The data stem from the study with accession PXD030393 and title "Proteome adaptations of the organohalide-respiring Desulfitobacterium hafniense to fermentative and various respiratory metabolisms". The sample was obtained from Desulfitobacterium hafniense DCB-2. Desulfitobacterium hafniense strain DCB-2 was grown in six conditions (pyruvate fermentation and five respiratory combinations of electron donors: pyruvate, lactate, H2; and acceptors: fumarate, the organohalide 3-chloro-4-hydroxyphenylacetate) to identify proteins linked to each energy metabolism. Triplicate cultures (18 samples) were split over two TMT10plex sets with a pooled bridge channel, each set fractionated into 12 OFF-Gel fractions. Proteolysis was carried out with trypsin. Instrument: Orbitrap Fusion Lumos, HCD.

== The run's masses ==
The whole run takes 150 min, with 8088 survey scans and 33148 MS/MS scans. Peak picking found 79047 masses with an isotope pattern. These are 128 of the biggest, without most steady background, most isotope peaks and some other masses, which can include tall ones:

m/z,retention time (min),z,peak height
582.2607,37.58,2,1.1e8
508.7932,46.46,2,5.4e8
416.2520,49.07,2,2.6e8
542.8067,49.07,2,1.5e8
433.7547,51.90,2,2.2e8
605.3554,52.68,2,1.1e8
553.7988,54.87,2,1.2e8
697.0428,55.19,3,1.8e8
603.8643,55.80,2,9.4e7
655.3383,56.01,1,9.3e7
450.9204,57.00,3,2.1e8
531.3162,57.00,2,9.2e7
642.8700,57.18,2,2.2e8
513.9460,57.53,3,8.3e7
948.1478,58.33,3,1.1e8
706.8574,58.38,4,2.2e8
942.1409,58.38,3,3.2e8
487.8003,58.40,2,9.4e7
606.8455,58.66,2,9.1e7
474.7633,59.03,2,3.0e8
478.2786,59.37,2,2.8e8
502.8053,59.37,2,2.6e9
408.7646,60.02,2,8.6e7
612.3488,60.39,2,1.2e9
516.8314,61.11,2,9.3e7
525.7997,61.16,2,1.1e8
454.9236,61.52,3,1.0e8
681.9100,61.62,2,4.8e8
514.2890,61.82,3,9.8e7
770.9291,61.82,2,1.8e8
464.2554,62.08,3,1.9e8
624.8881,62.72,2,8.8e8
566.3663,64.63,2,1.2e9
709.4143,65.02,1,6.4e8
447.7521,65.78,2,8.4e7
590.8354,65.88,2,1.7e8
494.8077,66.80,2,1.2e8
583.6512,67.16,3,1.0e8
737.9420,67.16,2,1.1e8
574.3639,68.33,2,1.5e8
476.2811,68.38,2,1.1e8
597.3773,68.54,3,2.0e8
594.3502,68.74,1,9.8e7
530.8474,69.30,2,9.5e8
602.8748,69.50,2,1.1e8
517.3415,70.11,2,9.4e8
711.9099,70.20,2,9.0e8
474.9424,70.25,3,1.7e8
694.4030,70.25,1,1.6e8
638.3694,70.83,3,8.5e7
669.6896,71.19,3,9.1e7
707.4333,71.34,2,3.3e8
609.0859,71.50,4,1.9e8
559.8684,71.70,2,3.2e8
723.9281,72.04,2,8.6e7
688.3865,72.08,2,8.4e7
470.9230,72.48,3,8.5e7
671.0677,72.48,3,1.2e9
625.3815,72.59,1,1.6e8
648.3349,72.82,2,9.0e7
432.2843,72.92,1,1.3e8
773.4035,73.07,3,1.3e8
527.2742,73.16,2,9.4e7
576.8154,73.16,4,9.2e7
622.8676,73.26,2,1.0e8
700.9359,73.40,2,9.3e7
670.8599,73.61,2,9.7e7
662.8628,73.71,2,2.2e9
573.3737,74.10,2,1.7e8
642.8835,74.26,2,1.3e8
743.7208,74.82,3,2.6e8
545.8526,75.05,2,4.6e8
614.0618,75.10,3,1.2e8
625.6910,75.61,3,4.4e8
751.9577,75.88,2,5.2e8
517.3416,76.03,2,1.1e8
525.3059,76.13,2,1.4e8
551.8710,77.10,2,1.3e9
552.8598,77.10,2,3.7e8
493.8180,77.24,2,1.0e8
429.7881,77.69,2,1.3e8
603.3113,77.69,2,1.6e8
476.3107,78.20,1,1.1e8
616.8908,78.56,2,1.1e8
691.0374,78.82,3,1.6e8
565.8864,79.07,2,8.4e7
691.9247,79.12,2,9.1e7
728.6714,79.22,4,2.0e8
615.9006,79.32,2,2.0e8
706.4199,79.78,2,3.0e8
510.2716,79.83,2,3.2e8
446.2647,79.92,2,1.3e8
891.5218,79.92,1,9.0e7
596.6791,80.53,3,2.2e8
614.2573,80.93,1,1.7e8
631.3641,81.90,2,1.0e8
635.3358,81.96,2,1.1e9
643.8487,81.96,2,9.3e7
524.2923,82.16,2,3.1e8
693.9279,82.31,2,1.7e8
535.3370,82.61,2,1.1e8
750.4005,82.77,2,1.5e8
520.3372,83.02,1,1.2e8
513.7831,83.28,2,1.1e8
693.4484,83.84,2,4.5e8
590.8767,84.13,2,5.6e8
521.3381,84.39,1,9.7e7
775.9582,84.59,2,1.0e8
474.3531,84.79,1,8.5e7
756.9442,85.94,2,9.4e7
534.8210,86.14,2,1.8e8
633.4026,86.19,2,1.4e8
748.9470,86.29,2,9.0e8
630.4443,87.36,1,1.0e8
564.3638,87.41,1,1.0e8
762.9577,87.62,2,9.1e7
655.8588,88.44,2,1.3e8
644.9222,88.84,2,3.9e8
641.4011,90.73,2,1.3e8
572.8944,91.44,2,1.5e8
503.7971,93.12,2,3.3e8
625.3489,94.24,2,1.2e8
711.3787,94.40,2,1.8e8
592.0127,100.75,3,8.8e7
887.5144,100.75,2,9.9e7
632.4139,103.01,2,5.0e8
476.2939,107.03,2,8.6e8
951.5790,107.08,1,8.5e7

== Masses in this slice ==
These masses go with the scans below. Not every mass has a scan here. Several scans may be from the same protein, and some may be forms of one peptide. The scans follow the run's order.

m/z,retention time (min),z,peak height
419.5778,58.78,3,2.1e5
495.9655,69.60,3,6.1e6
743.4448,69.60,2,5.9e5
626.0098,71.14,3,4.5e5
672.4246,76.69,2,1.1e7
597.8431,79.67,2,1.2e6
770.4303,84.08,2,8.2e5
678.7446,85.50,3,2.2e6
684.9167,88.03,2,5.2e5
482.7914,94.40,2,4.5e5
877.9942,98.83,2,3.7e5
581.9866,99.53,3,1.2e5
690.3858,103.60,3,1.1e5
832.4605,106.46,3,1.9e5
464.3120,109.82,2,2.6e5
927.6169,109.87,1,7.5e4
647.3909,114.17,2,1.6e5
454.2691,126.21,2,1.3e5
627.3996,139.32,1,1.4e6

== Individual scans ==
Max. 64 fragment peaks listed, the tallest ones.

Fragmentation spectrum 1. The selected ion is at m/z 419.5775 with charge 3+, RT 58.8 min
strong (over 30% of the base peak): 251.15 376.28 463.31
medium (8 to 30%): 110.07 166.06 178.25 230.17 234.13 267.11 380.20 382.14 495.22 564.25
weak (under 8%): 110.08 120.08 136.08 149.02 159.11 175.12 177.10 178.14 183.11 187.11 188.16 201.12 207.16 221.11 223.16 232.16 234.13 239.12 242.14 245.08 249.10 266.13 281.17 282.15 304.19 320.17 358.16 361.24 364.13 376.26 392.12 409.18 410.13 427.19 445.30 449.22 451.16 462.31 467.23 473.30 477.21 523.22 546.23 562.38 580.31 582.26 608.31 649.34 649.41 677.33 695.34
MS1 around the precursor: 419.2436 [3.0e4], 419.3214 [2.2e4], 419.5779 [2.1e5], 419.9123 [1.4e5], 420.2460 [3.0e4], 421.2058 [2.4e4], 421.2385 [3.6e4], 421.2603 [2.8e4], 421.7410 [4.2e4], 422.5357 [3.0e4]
Peptide call: IHEDLSVSK(+229.16)
Posterior probability: 0.99
From: Ribose-phosphate pyrophosphokinase (prs, B8FY56)
Fragment assignments: 376.28 -> y1, 463.31 -> y2, 232.16 -> y2^2+, 562.38 -> y3, 649.41 -> y4, 251.15 -> b2, 380.20 -> b3, 495.22 -> b4, 608.31 -> b5, 695.34 -> b6, 445.30 -> y2-H2O, 477.21 -> b4-H2O, 677.33 -> b6-H2O, 223.16 -> a2, 467.23 -> a4, 580.31 -> a5, 159.11 -> int SV-CO, 183.11 -> int LS-H2O, 187.11 -> int SV, 201.12 -> int LS, 239.12 -> int HE-CO, 245.08 -> int ED, 249.10 -> int HE-H2O, 267.11 -> int HE, 358.16 -> int EDL, 364.13 -> int HED-H2O, 382.14 -> int HED, 110.07 -> H immonium, 230.17 -> tag ion

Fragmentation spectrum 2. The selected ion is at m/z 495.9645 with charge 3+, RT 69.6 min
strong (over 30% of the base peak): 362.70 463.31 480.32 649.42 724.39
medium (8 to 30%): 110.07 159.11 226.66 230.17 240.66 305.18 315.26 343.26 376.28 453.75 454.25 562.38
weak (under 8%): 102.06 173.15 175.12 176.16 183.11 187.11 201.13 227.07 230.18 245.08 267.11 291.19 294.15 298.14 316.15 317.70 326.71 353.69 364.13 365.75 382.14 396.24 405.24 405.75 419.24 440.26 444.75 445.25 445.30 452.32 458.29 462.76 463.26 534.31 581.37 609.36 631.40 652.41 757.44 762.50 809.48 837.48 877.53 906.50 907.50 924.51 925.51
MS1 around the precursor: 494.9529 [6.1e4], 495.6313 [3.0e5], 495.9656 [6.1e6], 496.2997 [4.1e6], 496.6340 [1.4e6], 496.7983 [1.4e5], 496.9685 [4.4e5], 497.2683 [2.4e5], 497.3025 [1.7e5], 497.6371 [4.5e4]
Compared with scan 1, this peptide measures about 229.16 Da heavier. Shared peaks include scan 1's y1, y2, y3 and y4. Moved by the same mass: that scan's b2 to 480.32, b3 to 609.36, b4 to 724.39, b5 to 837.48, b6 to 924.51.
Peptide call: (+229.16)-IHEDLSVSK(+229.16)
Posterior probability: 0.99
From: Ribose-phosphate pyrophosphokinase (prs, B8FY56)
Fragment assignments: 376.28 -> y1, 463.31 -> y2, 562.38 -> y3, 649.42 -> y4, 762.50 -> y5, 877.53 -> y6, 343.26 -> b1, 480.32 -> b2, 240.66 -> b2^2+, 609.36 -> b3, 305.18 -> b3^2+, 724.39 -> b4, 362.70 -> b4^2+, 837.48 -> b5, 419.24 -> b5^2+, 924.51 -> b6, 462.76 -> b6^2+, 445.30 -> y2-H2O, 631.40 -> y4-H2O, 353.69 -> b4-H2O^2+, 906.50 -> b6-H2O, 453.75 -> b6-H2O^2+, 315.26 -> a1, 452.32 -> a2, 581.37 -> a3, 809.48 -> a5, 159.11 -> int SV-CO, 183.11 -> int LS-H2O, 187.11 -> int SV, 201.13 -> int LS, 227.07 -> int ED-H2O, 245.08 -> int ED, 267.11 -> int HE, 298.14 -> int DLS-H2O, 316.15 -> int DLS, 364.13 -> int HED-H2O, 382.14 -> int HED, 102.06 -> E immonium, 110.07 -> H immonium, 230.17 -> tag ion, 454.25 -> b6-H2O^2+ isotope, 907.50 -> b6-H2O isotope, 925.51 -> b6 isotope

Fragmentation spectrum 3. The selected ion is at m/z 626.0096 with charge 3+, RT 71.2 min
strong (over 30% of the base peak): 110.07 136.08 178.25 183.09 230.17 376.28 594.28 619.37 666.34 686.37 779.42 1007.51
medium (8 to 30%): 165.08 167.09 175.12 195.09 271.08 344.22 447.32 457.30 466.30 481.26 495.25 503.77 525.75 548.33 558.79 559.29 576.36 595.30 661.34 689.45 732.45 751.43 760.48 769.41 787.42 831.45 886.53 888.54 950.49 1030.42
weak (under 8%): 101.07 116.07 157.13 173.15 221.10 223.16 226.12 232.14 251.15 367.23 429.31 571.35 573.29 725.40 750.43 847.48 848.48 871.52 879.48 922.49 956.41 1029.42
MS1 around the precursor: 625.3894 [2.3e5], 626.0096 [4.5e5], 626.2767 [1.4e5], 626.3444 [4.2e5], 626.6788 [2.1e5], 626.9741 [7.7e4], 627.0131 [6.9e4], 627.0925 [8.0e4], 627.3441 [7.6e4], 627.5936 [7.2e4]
Peptide call: (+229.16)-NINDTYGHLAGDK(+229.16)
Posterior probability: 0.99
From: Diguanylate cyclase (Dhaf_4547, B8FWQ0)
Fragment assignments: 376.28 -> y1, 548.33 -> y3, 619.37 -> y4, 732.45 -> y5, 344.22 -> b1, 457.30 -> b2, 571.35 -> b3, 686.37 -> b4, 787.42 -> b5, 950.49 -> b6, 1007.51 -> b7, 769.41 -> b5-H2O, 429.31 -> a2, 922.49 -> a6, 110.07 -> H immonium, 136.08 -> Y immonium, 230.17 -> tag ion

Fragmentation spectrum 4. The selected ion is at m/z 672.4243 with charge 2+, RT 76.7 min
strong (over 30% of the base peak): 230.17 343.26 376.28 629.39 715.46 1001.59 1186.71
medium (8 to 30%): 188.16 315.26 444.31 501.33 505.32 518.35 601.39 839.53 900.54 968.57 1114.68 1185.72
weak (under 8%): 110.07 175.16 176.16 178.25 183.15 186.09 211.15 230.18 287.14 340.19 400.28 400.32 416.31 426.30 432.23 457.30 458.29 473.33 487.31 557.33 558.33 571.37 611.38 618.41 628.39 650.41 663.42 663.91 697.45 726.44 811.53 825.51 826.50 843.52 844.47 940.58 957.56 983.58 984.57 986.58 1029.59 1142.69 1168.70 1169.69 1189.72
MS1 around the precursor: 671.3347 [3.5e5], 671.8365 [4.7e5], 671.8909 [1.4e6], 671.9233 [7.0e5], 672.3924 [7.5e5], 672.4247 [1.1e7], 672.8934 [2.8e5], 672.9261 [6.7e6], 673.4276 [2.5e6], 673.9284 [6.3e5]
Peptide call: (+229.16)-LTGQPLEK(+229.16)
Posterior probability: 0.99
From: ATP-dependent Clp protease proteolytic subunit 1 (clpP1, Q250C6)
Fragment assignments: 376.28 -> y1, 505.32 -> y2, 618.41 -> y3, 715.46 -> y4, 843.52 -> y5, 900.54 -> y6, 1001.59 -> y7, 343.26 -> b1, 444.31 -> b2, 501.33 -> b3, 629.39 -> b4, 726.44 -> b5, 839.53 -> b6, 968.57 -> b7, 487.31 -> y2-H2O, 697.45 -> y4-H2O, 825.51 -> y5-H2O, 826.50 -> y5-NH3, 983.58 -> y7-H2O, 984.57 -> y7-NH3, 426.30 -> b2-H2O, 611.38 -> b4-H2O, 315.26 -> a1, 416.31 -> a2, 473.33 -> a3, 601.39 -> a4, 811.53 -> a6, 940.58 -> a7, 663.42 -> prec-H2O^2+, 663.91 -> prec-NH3^2+, 183.15 -> int PL-CO, 186.09 -> int GQ, 211.15 -> int PL, 287.14 -> int TGQ, 340.19 -> int PLE, 230.17 -> tag ion

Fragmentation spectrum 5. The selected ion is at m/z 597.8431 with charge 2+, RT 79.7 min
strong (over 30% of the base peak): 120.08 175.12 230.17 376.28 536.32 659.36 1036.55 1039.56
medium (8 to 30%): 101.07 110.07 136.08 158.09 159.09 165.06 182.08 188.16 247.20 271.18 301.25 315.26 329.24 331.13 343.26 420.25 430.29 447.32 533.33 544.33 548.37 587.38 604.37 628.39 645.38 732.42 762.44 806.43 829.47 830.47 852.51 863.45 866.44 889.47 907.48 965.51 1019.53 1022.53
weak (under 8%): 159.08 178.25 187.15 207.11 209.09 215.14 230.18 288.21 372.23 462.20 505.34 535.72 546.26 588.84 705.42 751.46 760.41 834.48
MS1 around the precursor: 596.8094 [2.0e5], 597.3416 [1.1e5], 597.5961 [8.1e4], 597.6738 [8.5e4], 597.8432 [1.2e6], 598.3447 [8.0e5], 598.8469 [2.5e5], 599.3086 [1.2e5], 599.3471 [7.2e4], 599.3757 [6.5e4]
Peptide call: (+229.16)-VTNDFTLR
Posterior probability: 0.99
From: DNA mismatch repair protein MutS domain protein (Dhaf_3595, B8FQS5)
Fragment assignments: 175.12 -> y1, 288.21 -> y2, 536.32 -> y4, 866.44 -> y7, 329.24 -> b1, 430.29 -> b2, 544.33 -> b3, 659.36 -> b4, 806.43 -> b5, 907.48 -> b6, 158.09 -> y1-NH3, 271.18 -> y2-NH3, 372.23 -> y3-NH3, 889.47 -> b6-H2O, 301.25 -> a1, 588.84 -> prec-H2O^2+, 331.13 -> int TND, 120.08 -> F immonium, 230.17 -> tag ion

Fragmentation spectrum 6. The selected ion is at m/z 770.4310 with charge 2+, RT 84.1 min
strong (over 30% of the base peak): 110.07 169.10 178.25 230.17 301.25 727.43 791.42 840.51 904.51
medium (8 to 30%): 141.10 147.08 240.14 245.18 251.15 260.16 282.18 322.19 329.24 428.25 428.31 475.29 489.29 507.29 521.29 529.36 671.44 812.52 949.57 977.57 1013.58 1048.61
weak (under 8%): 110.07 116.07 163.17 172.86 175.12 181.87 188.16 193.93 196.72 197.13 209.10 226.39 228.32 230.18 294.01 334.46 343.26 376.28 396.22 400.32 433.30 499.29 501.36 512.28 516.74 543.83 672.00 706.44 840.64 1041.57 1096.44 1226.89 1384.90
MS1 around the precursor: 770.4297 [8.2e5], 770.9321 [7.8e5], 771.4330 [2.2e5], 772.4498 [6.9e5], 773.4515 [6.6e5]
Peptide call: (+229.16)-VVTM(+15.99)DLHAPAIQ
Posterior probability: 0.99
From: Ribose-phosphate pyrophosphokinase (prs, B8FY56)
Fragment assignments: 147.08 -> y1, 260.16 -> y2, 428.25 -> y4, 499.29 -> y5, 329.24 -> b1, 428.31 -> b2, 529.36 -> b3, 791.42 -> b5, 904.51 -> b6, 1041.57 -> b7, 521.29 -> b7^2+, 727.43 -> b5-CH4SO, 840.51 -> b6-CH4SO, 977.57 -> b7-CH4SO, 512.28 -> b7-H2O^2+, 1048.61 -> b8-CH4SO, 301.25 -> a1, 400.32 -> a2, 501.36 -> a3, 1013.58 -> a7, 240.14 -> int APA, 282.18 -> int PAI, 322.19 -> int LHA, 110.07 -> H immonium, 230.17 -> tag ion

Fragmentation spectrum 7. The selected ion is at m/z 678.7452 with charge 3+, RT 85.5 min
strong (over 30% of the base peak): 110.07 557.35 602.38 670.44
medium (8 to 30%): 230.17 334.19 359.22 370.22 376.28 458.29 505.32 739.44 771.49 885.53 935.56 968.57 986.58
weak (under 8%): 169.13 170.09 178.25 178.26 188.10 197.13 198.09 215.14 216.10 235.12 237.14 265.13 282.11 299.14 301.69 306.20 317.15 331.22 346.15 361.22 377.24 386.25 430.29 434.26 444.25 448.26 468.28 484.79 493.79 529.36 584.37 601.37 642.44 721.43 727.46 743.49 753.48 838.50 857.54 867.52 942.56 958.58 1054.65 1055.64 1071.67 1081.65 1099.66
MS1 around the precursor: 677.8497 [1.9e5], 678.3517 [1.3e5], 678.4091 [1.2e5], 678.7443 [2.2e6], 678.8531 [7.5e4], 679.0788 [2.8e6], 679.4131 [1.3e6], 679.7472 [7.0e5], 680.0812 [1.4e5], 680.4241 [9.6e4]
Peptide call: (+229.16)-EVVITNTIPVHPEK(+229.16)
Posterior probability: 0.99
From: Ribose-phosphate pyrophosphokinase (prs, B8FY56)
Fragment assignments: 376.28 -> y1, 505.32 -> y2, 602.38 -> y3, 301.69 -> y3^2+, 739.44 -> y4, 370.22 -> y4^2+, 838.50 -> y5, 935.56 -> y6, 468.28 -> y6^2+, 359.22 -> b1, 458.29 -> b2, 557.35 -> b3, 670.44 -> b4, 771.49 -> b5, 885.53 -> b6, 986.58 -> b7, 1099.66 -> b8, 584.37 -> y3-H2O, 721.43 -> y4-H2O, 361.22 -> y4-H2O^2+, 753.48 -> b5-H2O, 867.52 -> b6-H2O, 968.57 -> b7-H2O, 1081.65 -> b8-H2O, 331.22 -> a1, 430.29 -> a2, 529.36 -> a3, 642.44 -> a4, 743.49 -> a5, 857.54 -> a6, 958.58 -> a7, 1071.67 -> a8, 169.13 -> int PV-CO, 188.10 -> int TN-CO, 197.13 -> int PV, 198.09 -> int TN-H2O, 215.14 -> int IT, 216.10 -> int TN, 235.12 -> int HP, 237.14 -> int VH, 299.14 -> int TNT-H2O, 317.15 -> int TNT, 334.19 -> int PVH, 110.07 -> H immonium, 230.17 -> tag ion

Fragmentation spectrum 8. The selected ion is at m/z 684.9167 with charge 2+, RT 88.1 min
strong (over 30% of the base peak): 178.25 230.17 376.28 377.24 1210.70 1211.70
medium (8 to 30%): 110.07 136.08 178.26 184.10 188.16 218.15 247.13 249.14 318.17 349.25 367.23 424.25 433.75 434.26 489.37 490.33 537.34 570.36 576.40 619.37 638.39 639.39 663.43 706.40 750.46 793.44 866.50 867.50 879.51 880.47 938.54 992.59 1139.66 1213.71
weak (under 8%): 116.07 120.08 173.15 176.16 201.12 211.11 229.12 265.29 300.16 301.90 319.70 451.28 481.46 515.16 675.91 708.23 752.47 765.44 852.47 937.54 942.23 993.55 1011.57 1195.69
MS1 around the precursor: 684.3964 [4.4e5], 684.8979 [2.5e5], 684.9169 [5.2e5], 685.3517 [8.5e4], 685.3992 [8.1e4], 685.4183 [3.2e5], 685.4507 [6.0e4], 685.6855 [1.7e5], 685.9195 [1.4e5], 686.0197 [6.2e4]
Peptide call: (+229.16)-FLESSSLK(+229.16)
Posterior probability: 0.99
From: Metal dependent phosphohydrolase (Dhaf_2464, B8FU78)
Fragment assignments: 376.28 -> y1, 489.37 -> y2, 576.40 -> y3, 663.43 -> y4, 750.46 -> y5, 879.51 -> y6, 992.59 -> y7, 377.24 -> b1, 490.33 -> b2, 619.37 -> b3, 706.40 -> b4, 793.44 -> b5, 880.47 -> b6, 993.55 -> b7, 349.25 -> a1, 765.44 -> a5, 852.47 -> a6, 675.91 -> prec-H2O^2+, 120.08 -> F immonium, 230.17 -> tag ion

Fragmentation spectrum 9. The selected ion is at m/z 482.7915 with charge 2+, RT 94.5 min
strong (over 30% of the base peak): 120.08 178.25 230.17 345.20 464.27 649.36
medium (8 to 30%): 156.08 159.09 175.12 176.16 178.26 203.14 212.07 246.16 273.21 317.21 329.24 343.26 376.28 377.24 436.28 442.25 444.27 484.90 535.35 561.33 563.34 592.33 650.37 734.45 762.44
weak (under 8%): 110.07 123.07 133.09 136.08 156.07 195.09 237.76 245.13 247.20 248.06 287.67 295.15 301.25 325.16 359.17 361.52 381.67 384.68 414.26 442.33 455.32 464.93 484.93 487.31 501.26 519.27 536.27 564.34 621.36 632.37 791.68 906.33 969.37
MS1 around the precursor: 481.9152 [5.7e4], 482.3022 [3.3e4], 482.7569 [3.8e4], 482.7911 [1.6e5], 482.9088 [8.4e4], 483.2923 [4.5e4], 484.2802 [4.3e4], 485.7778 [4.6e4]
Peptide call: not identified

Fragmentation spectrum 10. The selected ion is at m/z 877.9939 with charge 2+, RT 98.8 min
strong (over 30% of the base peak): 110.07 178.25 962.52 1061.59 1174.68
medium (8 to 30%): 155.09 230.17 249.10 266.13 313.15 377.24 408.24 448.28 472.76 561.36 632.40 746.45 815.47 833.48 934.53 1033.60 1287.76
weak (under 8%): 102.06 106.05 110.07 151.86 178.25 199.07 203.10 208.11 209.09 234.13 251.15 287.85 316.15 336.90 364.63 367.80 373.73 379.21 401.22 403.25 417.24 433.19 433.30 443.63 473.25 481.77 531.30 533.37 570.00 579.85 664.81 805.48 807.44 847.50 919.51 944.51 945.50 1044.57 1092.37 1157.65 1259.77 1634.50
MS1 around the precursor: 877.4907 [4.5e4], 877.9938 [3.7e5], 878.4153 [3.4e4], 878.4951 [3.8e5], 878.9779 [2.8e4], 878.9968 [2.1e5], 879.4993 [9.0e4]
Peptide call: (+229.16)-FALANSEVLIHQPS
Posterior probability: 0.99
From: ATP-dependent Clp protease proteolytic subunit 1 (clpP1, Q250C6)
Fragment assignments: 106.05 -> y1, 203.10 -> y2, 377.24 -> b1, 448.28 -> b2, 561.36 -> b3, 632.40 -> b4, 746.45 -> b5, 833.48 -> b6, 962.52 -> b7, 1061.59 -> b8, 1174.68 -> b9, 1287.76 -> b10, 313.15 -> y3-H2O, 815.47 -> b6-H2O, 944.51 -> b7-H2O, 945.50 -> b7-NH3, 1044.57 -> b8-NH3, 1157.65 -> b9-NH3, 533.37 -> a3, 805.48 -> a6, 934.53 -> a7, 1033.60 -> a8, 1259.77 -> a10, 251.15 -> int IH, 266.13 -> int HQ, 316.15 -> int SEV, 379.21 -> int IHQ, 102.06 -> E immonium, 110.07 -> H immonium, 230.17 -> tag ion

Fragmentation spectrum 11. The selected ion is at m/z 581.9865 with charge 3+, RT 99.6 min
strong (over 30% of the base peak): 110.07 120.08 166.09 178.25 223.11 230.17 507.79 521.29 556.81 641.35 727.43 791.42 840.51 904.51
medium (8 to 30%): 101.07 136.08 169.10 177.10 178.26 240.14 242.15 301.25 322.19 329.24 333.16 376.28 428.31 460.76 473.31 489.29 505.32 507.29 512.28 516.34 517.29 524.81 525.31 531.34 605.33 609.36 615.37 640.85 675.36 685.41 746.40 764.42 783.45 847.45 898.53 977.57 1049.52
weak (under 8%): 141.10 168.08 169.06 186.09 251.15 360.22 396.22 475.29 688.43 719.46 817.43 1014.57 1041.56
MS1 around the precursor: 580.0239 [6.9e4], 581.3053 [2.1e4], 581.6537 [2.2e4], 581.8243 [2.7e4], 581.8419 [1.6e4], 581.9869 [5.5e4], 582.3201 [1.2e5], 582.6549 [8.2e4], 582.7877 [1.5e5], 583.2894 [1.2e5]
Relative to scan 6, this peptide measures about 204.09 Da heavier. The peaks in common include that scan's b1, b2, b5, b6, b7 and b7^2+.
Peptide call: (+229.16)-VVTM(+15.99)DLHAPAIQGF
Posterior probability: 0.99
From: Ribose-phosphate pyrophosphokinase (prs, B8FY56)
Fragment assignments: 166.09 -> y1, 223.11 -> y2, 329.24 -> b1, 428.31 -> b2, 791.42 -> b5, 904.51 -> b6, 1041.56 -> b7, 521.29 -> b7^2+, 556.81 -> b8^2+, 605.33 -> b9^2+, 640.85 -> b10^2+, 333.16 -> y3-H2O, 727.43 -> b5-CH4SO, 840.51 -> b6-CH4SO, 977.57 -> b7-CH4SO, 512.28 -> b7-H2O^2+, 301.25 -> a1, 141.10 -> int AP-CO, 169.10 -> int AP, 186.09 -> int QG, 240.14 -> int APA, 242.15 -> int IQ, 251.15 -> int LH, 322.19 -> int LHA, 101.07 -> Q immonium, 110.07 -> H immonium, 120.08 -> F immonium, 230.17 -> tag ion, 641.35 -> b10^2+ isotope

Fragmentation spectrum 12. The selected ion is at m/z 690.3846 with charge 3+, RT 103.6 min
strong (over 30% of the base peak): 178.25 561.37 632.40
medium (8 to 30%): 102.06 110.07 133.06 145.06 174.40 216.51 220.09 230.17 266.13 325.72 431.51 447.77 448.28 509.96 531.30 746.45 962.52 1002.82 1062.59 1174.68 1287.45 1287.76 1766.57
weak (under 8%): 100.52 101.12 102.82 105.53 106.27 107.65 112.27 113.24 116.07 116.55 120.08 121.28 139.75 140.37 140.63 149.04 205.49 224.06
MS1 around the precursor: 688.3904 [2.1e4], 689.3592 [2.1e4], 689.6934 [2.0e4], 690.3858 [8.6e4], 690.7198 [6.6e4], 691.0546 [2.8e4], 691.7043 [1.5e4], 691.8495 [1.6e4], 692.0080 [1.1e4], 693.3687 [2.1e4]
Relative to scan 10, the neutral mass is about 314.16 Da heavier. The peaks in common include scan 10's b2, b3, b4, b5, b7, b9 and b10.
Peptide call: (+229.16)-FALANSEVLIHQPSISGG
Posterior probability: 0.99
From: ATP-dependent Clp protease proteolytic subunit 1 (clpP1, Q250C6)
Fragment assignments: 133.06 -> y2, 220.09 -> y3, 448.28 -> b2, 561.37 -> b3, 632.40 -> b4, 746.45 -> b5, 962.52 -> b7, 1174.68 -> b9, 1287.76 -> b10, 102.06 -> E immonium, 110.07 -> H immonium, 120.08 -> F immonium, 230.17 -> tag ion

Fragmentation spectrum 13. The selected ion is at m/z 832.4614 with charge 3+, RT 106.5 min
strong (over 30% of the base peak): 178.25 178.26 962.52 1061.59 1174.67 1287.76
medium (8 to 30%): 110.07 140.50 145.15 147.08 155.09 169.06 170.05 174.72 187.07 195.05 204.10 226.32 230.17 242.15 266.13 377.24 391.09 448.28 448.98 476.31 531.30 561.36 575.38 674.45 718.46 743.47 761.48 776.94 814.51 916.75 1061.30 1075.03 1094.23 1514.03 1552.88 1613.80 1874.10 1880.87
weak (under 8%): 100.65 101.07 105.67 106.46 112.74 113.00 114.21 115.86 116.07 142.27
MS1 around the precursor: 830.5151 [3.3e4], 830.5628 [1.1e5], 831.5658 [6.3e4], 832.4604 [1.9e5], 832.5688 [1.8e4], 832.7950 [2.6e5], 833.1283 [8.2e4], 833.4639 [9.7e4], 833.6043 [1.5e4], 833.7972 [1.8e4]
Against scan 12, the neutral mass is about 426.23 Da heavier. Shared peaks include scan 12's b2, b3, b7, b9 and b10.
Peptide call: (+229.16)-FALANSEVLIHQPSISGGLQGQ
Posterior probability: 0.90
From: ATP-dependent Clp protease proteolytic subunit 1 (clpP1, Q250C6)
Fragment assignments: 147.08 -> y1, 204.10 -> y2, 377.24 -> b1, 448.28 -> b2, 561.36 -> b3, 962.52 -> b7, 1061.59 -> b8, 1174.67 -> b9, 1287.76 -> b10, 1552.88 -> b12, 776.94 -> b12^2+, 187.07 -> y2-NH3, 101.07 -> Q immonium, 110.07 -> H immonium, 230.17 -> tag ion

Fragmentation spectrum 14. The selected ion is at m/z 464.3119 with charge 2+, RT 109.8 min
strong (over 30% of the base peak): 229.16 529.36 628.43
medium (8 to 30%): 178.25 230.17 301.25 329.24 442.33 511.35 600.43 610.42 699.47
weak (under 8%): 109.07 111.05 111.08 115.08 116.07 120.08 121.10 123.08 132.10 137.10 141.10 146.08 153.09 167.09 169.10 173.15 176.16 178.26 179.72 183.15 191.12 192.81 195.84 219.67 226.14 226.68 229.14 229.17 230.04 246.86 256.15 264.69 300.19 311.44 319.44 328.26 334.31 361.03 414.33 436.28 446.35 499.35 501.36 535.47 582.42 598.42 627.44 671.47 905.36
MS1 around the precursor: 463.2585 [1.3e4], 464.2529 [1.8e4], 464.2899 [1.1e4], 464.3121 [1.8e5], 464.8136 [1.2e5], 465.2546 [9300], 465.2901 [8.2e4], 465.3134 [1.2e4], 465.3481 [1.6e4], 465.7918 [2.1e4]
Peptide call: (+229.16)-VLSVAPL
Posterior probability: 0.98
From: Ribose-phosphate pyrophosphokinase (prs, B8FY56)
Fragment assignments: 132.10 -> y1, 229.16 -> y2, 300.19 -> y3, 329.24 -> b1, 442.33 -> b2, 529.36 -> b3, 628.43 -> b4, 699.47 -> b5, 511.35 -> b3-H2O, 610.42 -> b4-H2O, 301.25 -> a1, 414.33 -> a2, 501.36 -> a3, 600.43 -> a4, 671.47 -> a5, 141.10 -> int AP-CO, 169.10 -> int AP, 230.17 -> tag ion

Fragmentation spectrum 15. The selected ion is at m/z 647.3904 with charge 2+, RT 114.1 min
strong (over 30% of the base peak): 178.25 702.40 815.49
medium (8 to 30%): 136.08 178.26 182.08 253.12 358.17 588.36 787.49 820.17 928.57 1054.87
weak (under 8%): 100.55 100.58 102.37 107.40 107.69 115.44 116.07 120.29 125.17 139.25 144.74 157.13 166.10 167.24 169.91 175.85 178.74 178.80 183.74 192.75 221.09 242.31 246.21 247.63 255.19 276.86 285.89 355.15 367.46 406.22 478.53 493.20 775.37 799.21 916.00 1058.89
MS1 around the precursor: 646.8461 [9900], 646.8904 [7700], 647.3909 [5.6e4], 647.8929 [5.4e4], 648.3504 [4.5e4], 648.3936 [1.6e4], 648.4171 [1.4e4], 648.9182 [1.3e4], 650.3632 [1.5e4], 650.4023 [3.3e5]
Peptide call: (+229.16)-TVGTNLLLAY
Posterior probability: 0.99
From: DNA mismatch repair protein MutS domain protein (Dhaf_3595, B8FQS5)
Fragment assignments: 182.08 -> y1, 253.12 -> y2, 588.36 -> b4, 702.40 -> b5, 815.49 -> b6, 928.57 -> b7, 787.49 -> a6, 136.08 -> Y immonium

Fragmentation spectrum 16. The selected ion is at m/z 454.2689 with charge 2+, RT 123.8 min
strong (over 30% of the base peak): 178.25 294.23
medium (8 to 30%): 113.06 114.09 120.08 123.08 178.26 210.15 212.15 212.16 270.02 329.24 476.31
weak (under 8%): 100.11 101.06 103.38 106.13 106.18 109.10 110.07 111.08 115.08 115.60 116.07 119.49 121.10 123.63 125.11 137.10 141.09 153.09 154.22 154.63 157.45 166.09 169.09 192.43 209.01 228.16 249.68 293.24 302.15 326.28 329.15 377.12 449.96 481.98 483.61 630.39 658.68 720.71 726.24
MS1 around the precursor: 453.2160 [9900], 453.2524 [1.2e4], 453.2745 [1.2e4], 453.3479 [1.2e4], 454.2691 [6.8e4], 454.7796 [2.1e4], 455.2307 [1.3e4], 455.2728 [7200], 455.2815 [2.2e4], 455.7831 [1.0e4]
Peptide call: unknown

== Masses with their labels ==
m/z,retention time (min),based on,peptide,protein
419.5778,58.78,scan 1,IHEDLSVSK(+229.16),prs
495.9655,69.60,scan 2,(+229.16)-IHEDLSVSK(+229.16),prs
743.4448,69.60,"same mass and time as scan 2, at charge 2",(+229.16)-IHEDLSVSK(+229.16),prs
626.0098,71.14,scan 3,(+229.16)-NINDTYGHLAGDK(+229.16),Diguanylate cyclase (B8FWQ0)
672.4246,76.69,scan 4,(+229.16)-LTGQPLEK(+229.16),clpP1
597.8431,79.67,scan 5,(+229.16)-VTNDFTLR,DNA mismatch repair protein MutS domain protein (B8FQS5)
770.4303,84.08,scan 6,(+229.16)-VVTM(+15.99)DLHAPAIQ,prs
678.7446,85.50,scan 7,(+229.16)-EVVITNTIPVHPEK(+229.16),prs
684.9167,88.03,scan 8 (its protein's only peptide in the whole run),(+229.16)-FLESSSLK(+229.16),Metal dependent phosphohydrolase (B8FU78) (rests on one peptide)
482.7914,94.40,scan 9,unassigned,-
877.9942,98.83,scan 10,(+229.16)-FALANSEVLIHQPS,clpP1
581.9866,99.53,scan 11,(+229.16)-VVTM(+15.99)DLHAPAIQGF,prs
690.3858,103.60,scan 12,(+229.16)-FALANSEVLIHQPSISGG,clpP1
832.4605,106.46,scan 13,(+229.16)-FALANSEVLIHQPSISGGLQGQ,clpP1
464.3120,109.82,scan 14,(+229.16)-VLSVAPL,prs
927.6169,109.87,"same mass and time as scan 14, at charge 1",(+229.16)-VLSVAPL,prs
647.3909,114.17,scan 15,(+229.16)-TVGTNLLLAY,DNA mismatch repair protein MutS domain protein (B8FQS5)
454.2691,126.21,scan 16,unassigned,-
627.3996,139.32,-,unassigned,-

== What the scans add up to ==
- Scans 1, 2, 6, 7, 11 and 14: 5 peptides of Ribose-phosphate pyrophosphokinase (prs, B8FY56). These scans cover residues 126-139, 268-281, 288-294 and 302-310 of its 313 residues.
- Scans 4, 10, 12 and 13: 4 peptides of ATP-dependent Clp protease proteolytic subunit 1 (clpP1, Q250C6). These scans cover residues 114-135 and 160-167 of its 193 residues.
- Scans 5 and 15: 2 peptides of DNA mismatch repair protein MutS domain protein (Dhaf_3595, B8FQS5). These scans cover residues 417-424 and 446-455 of its 607 residues.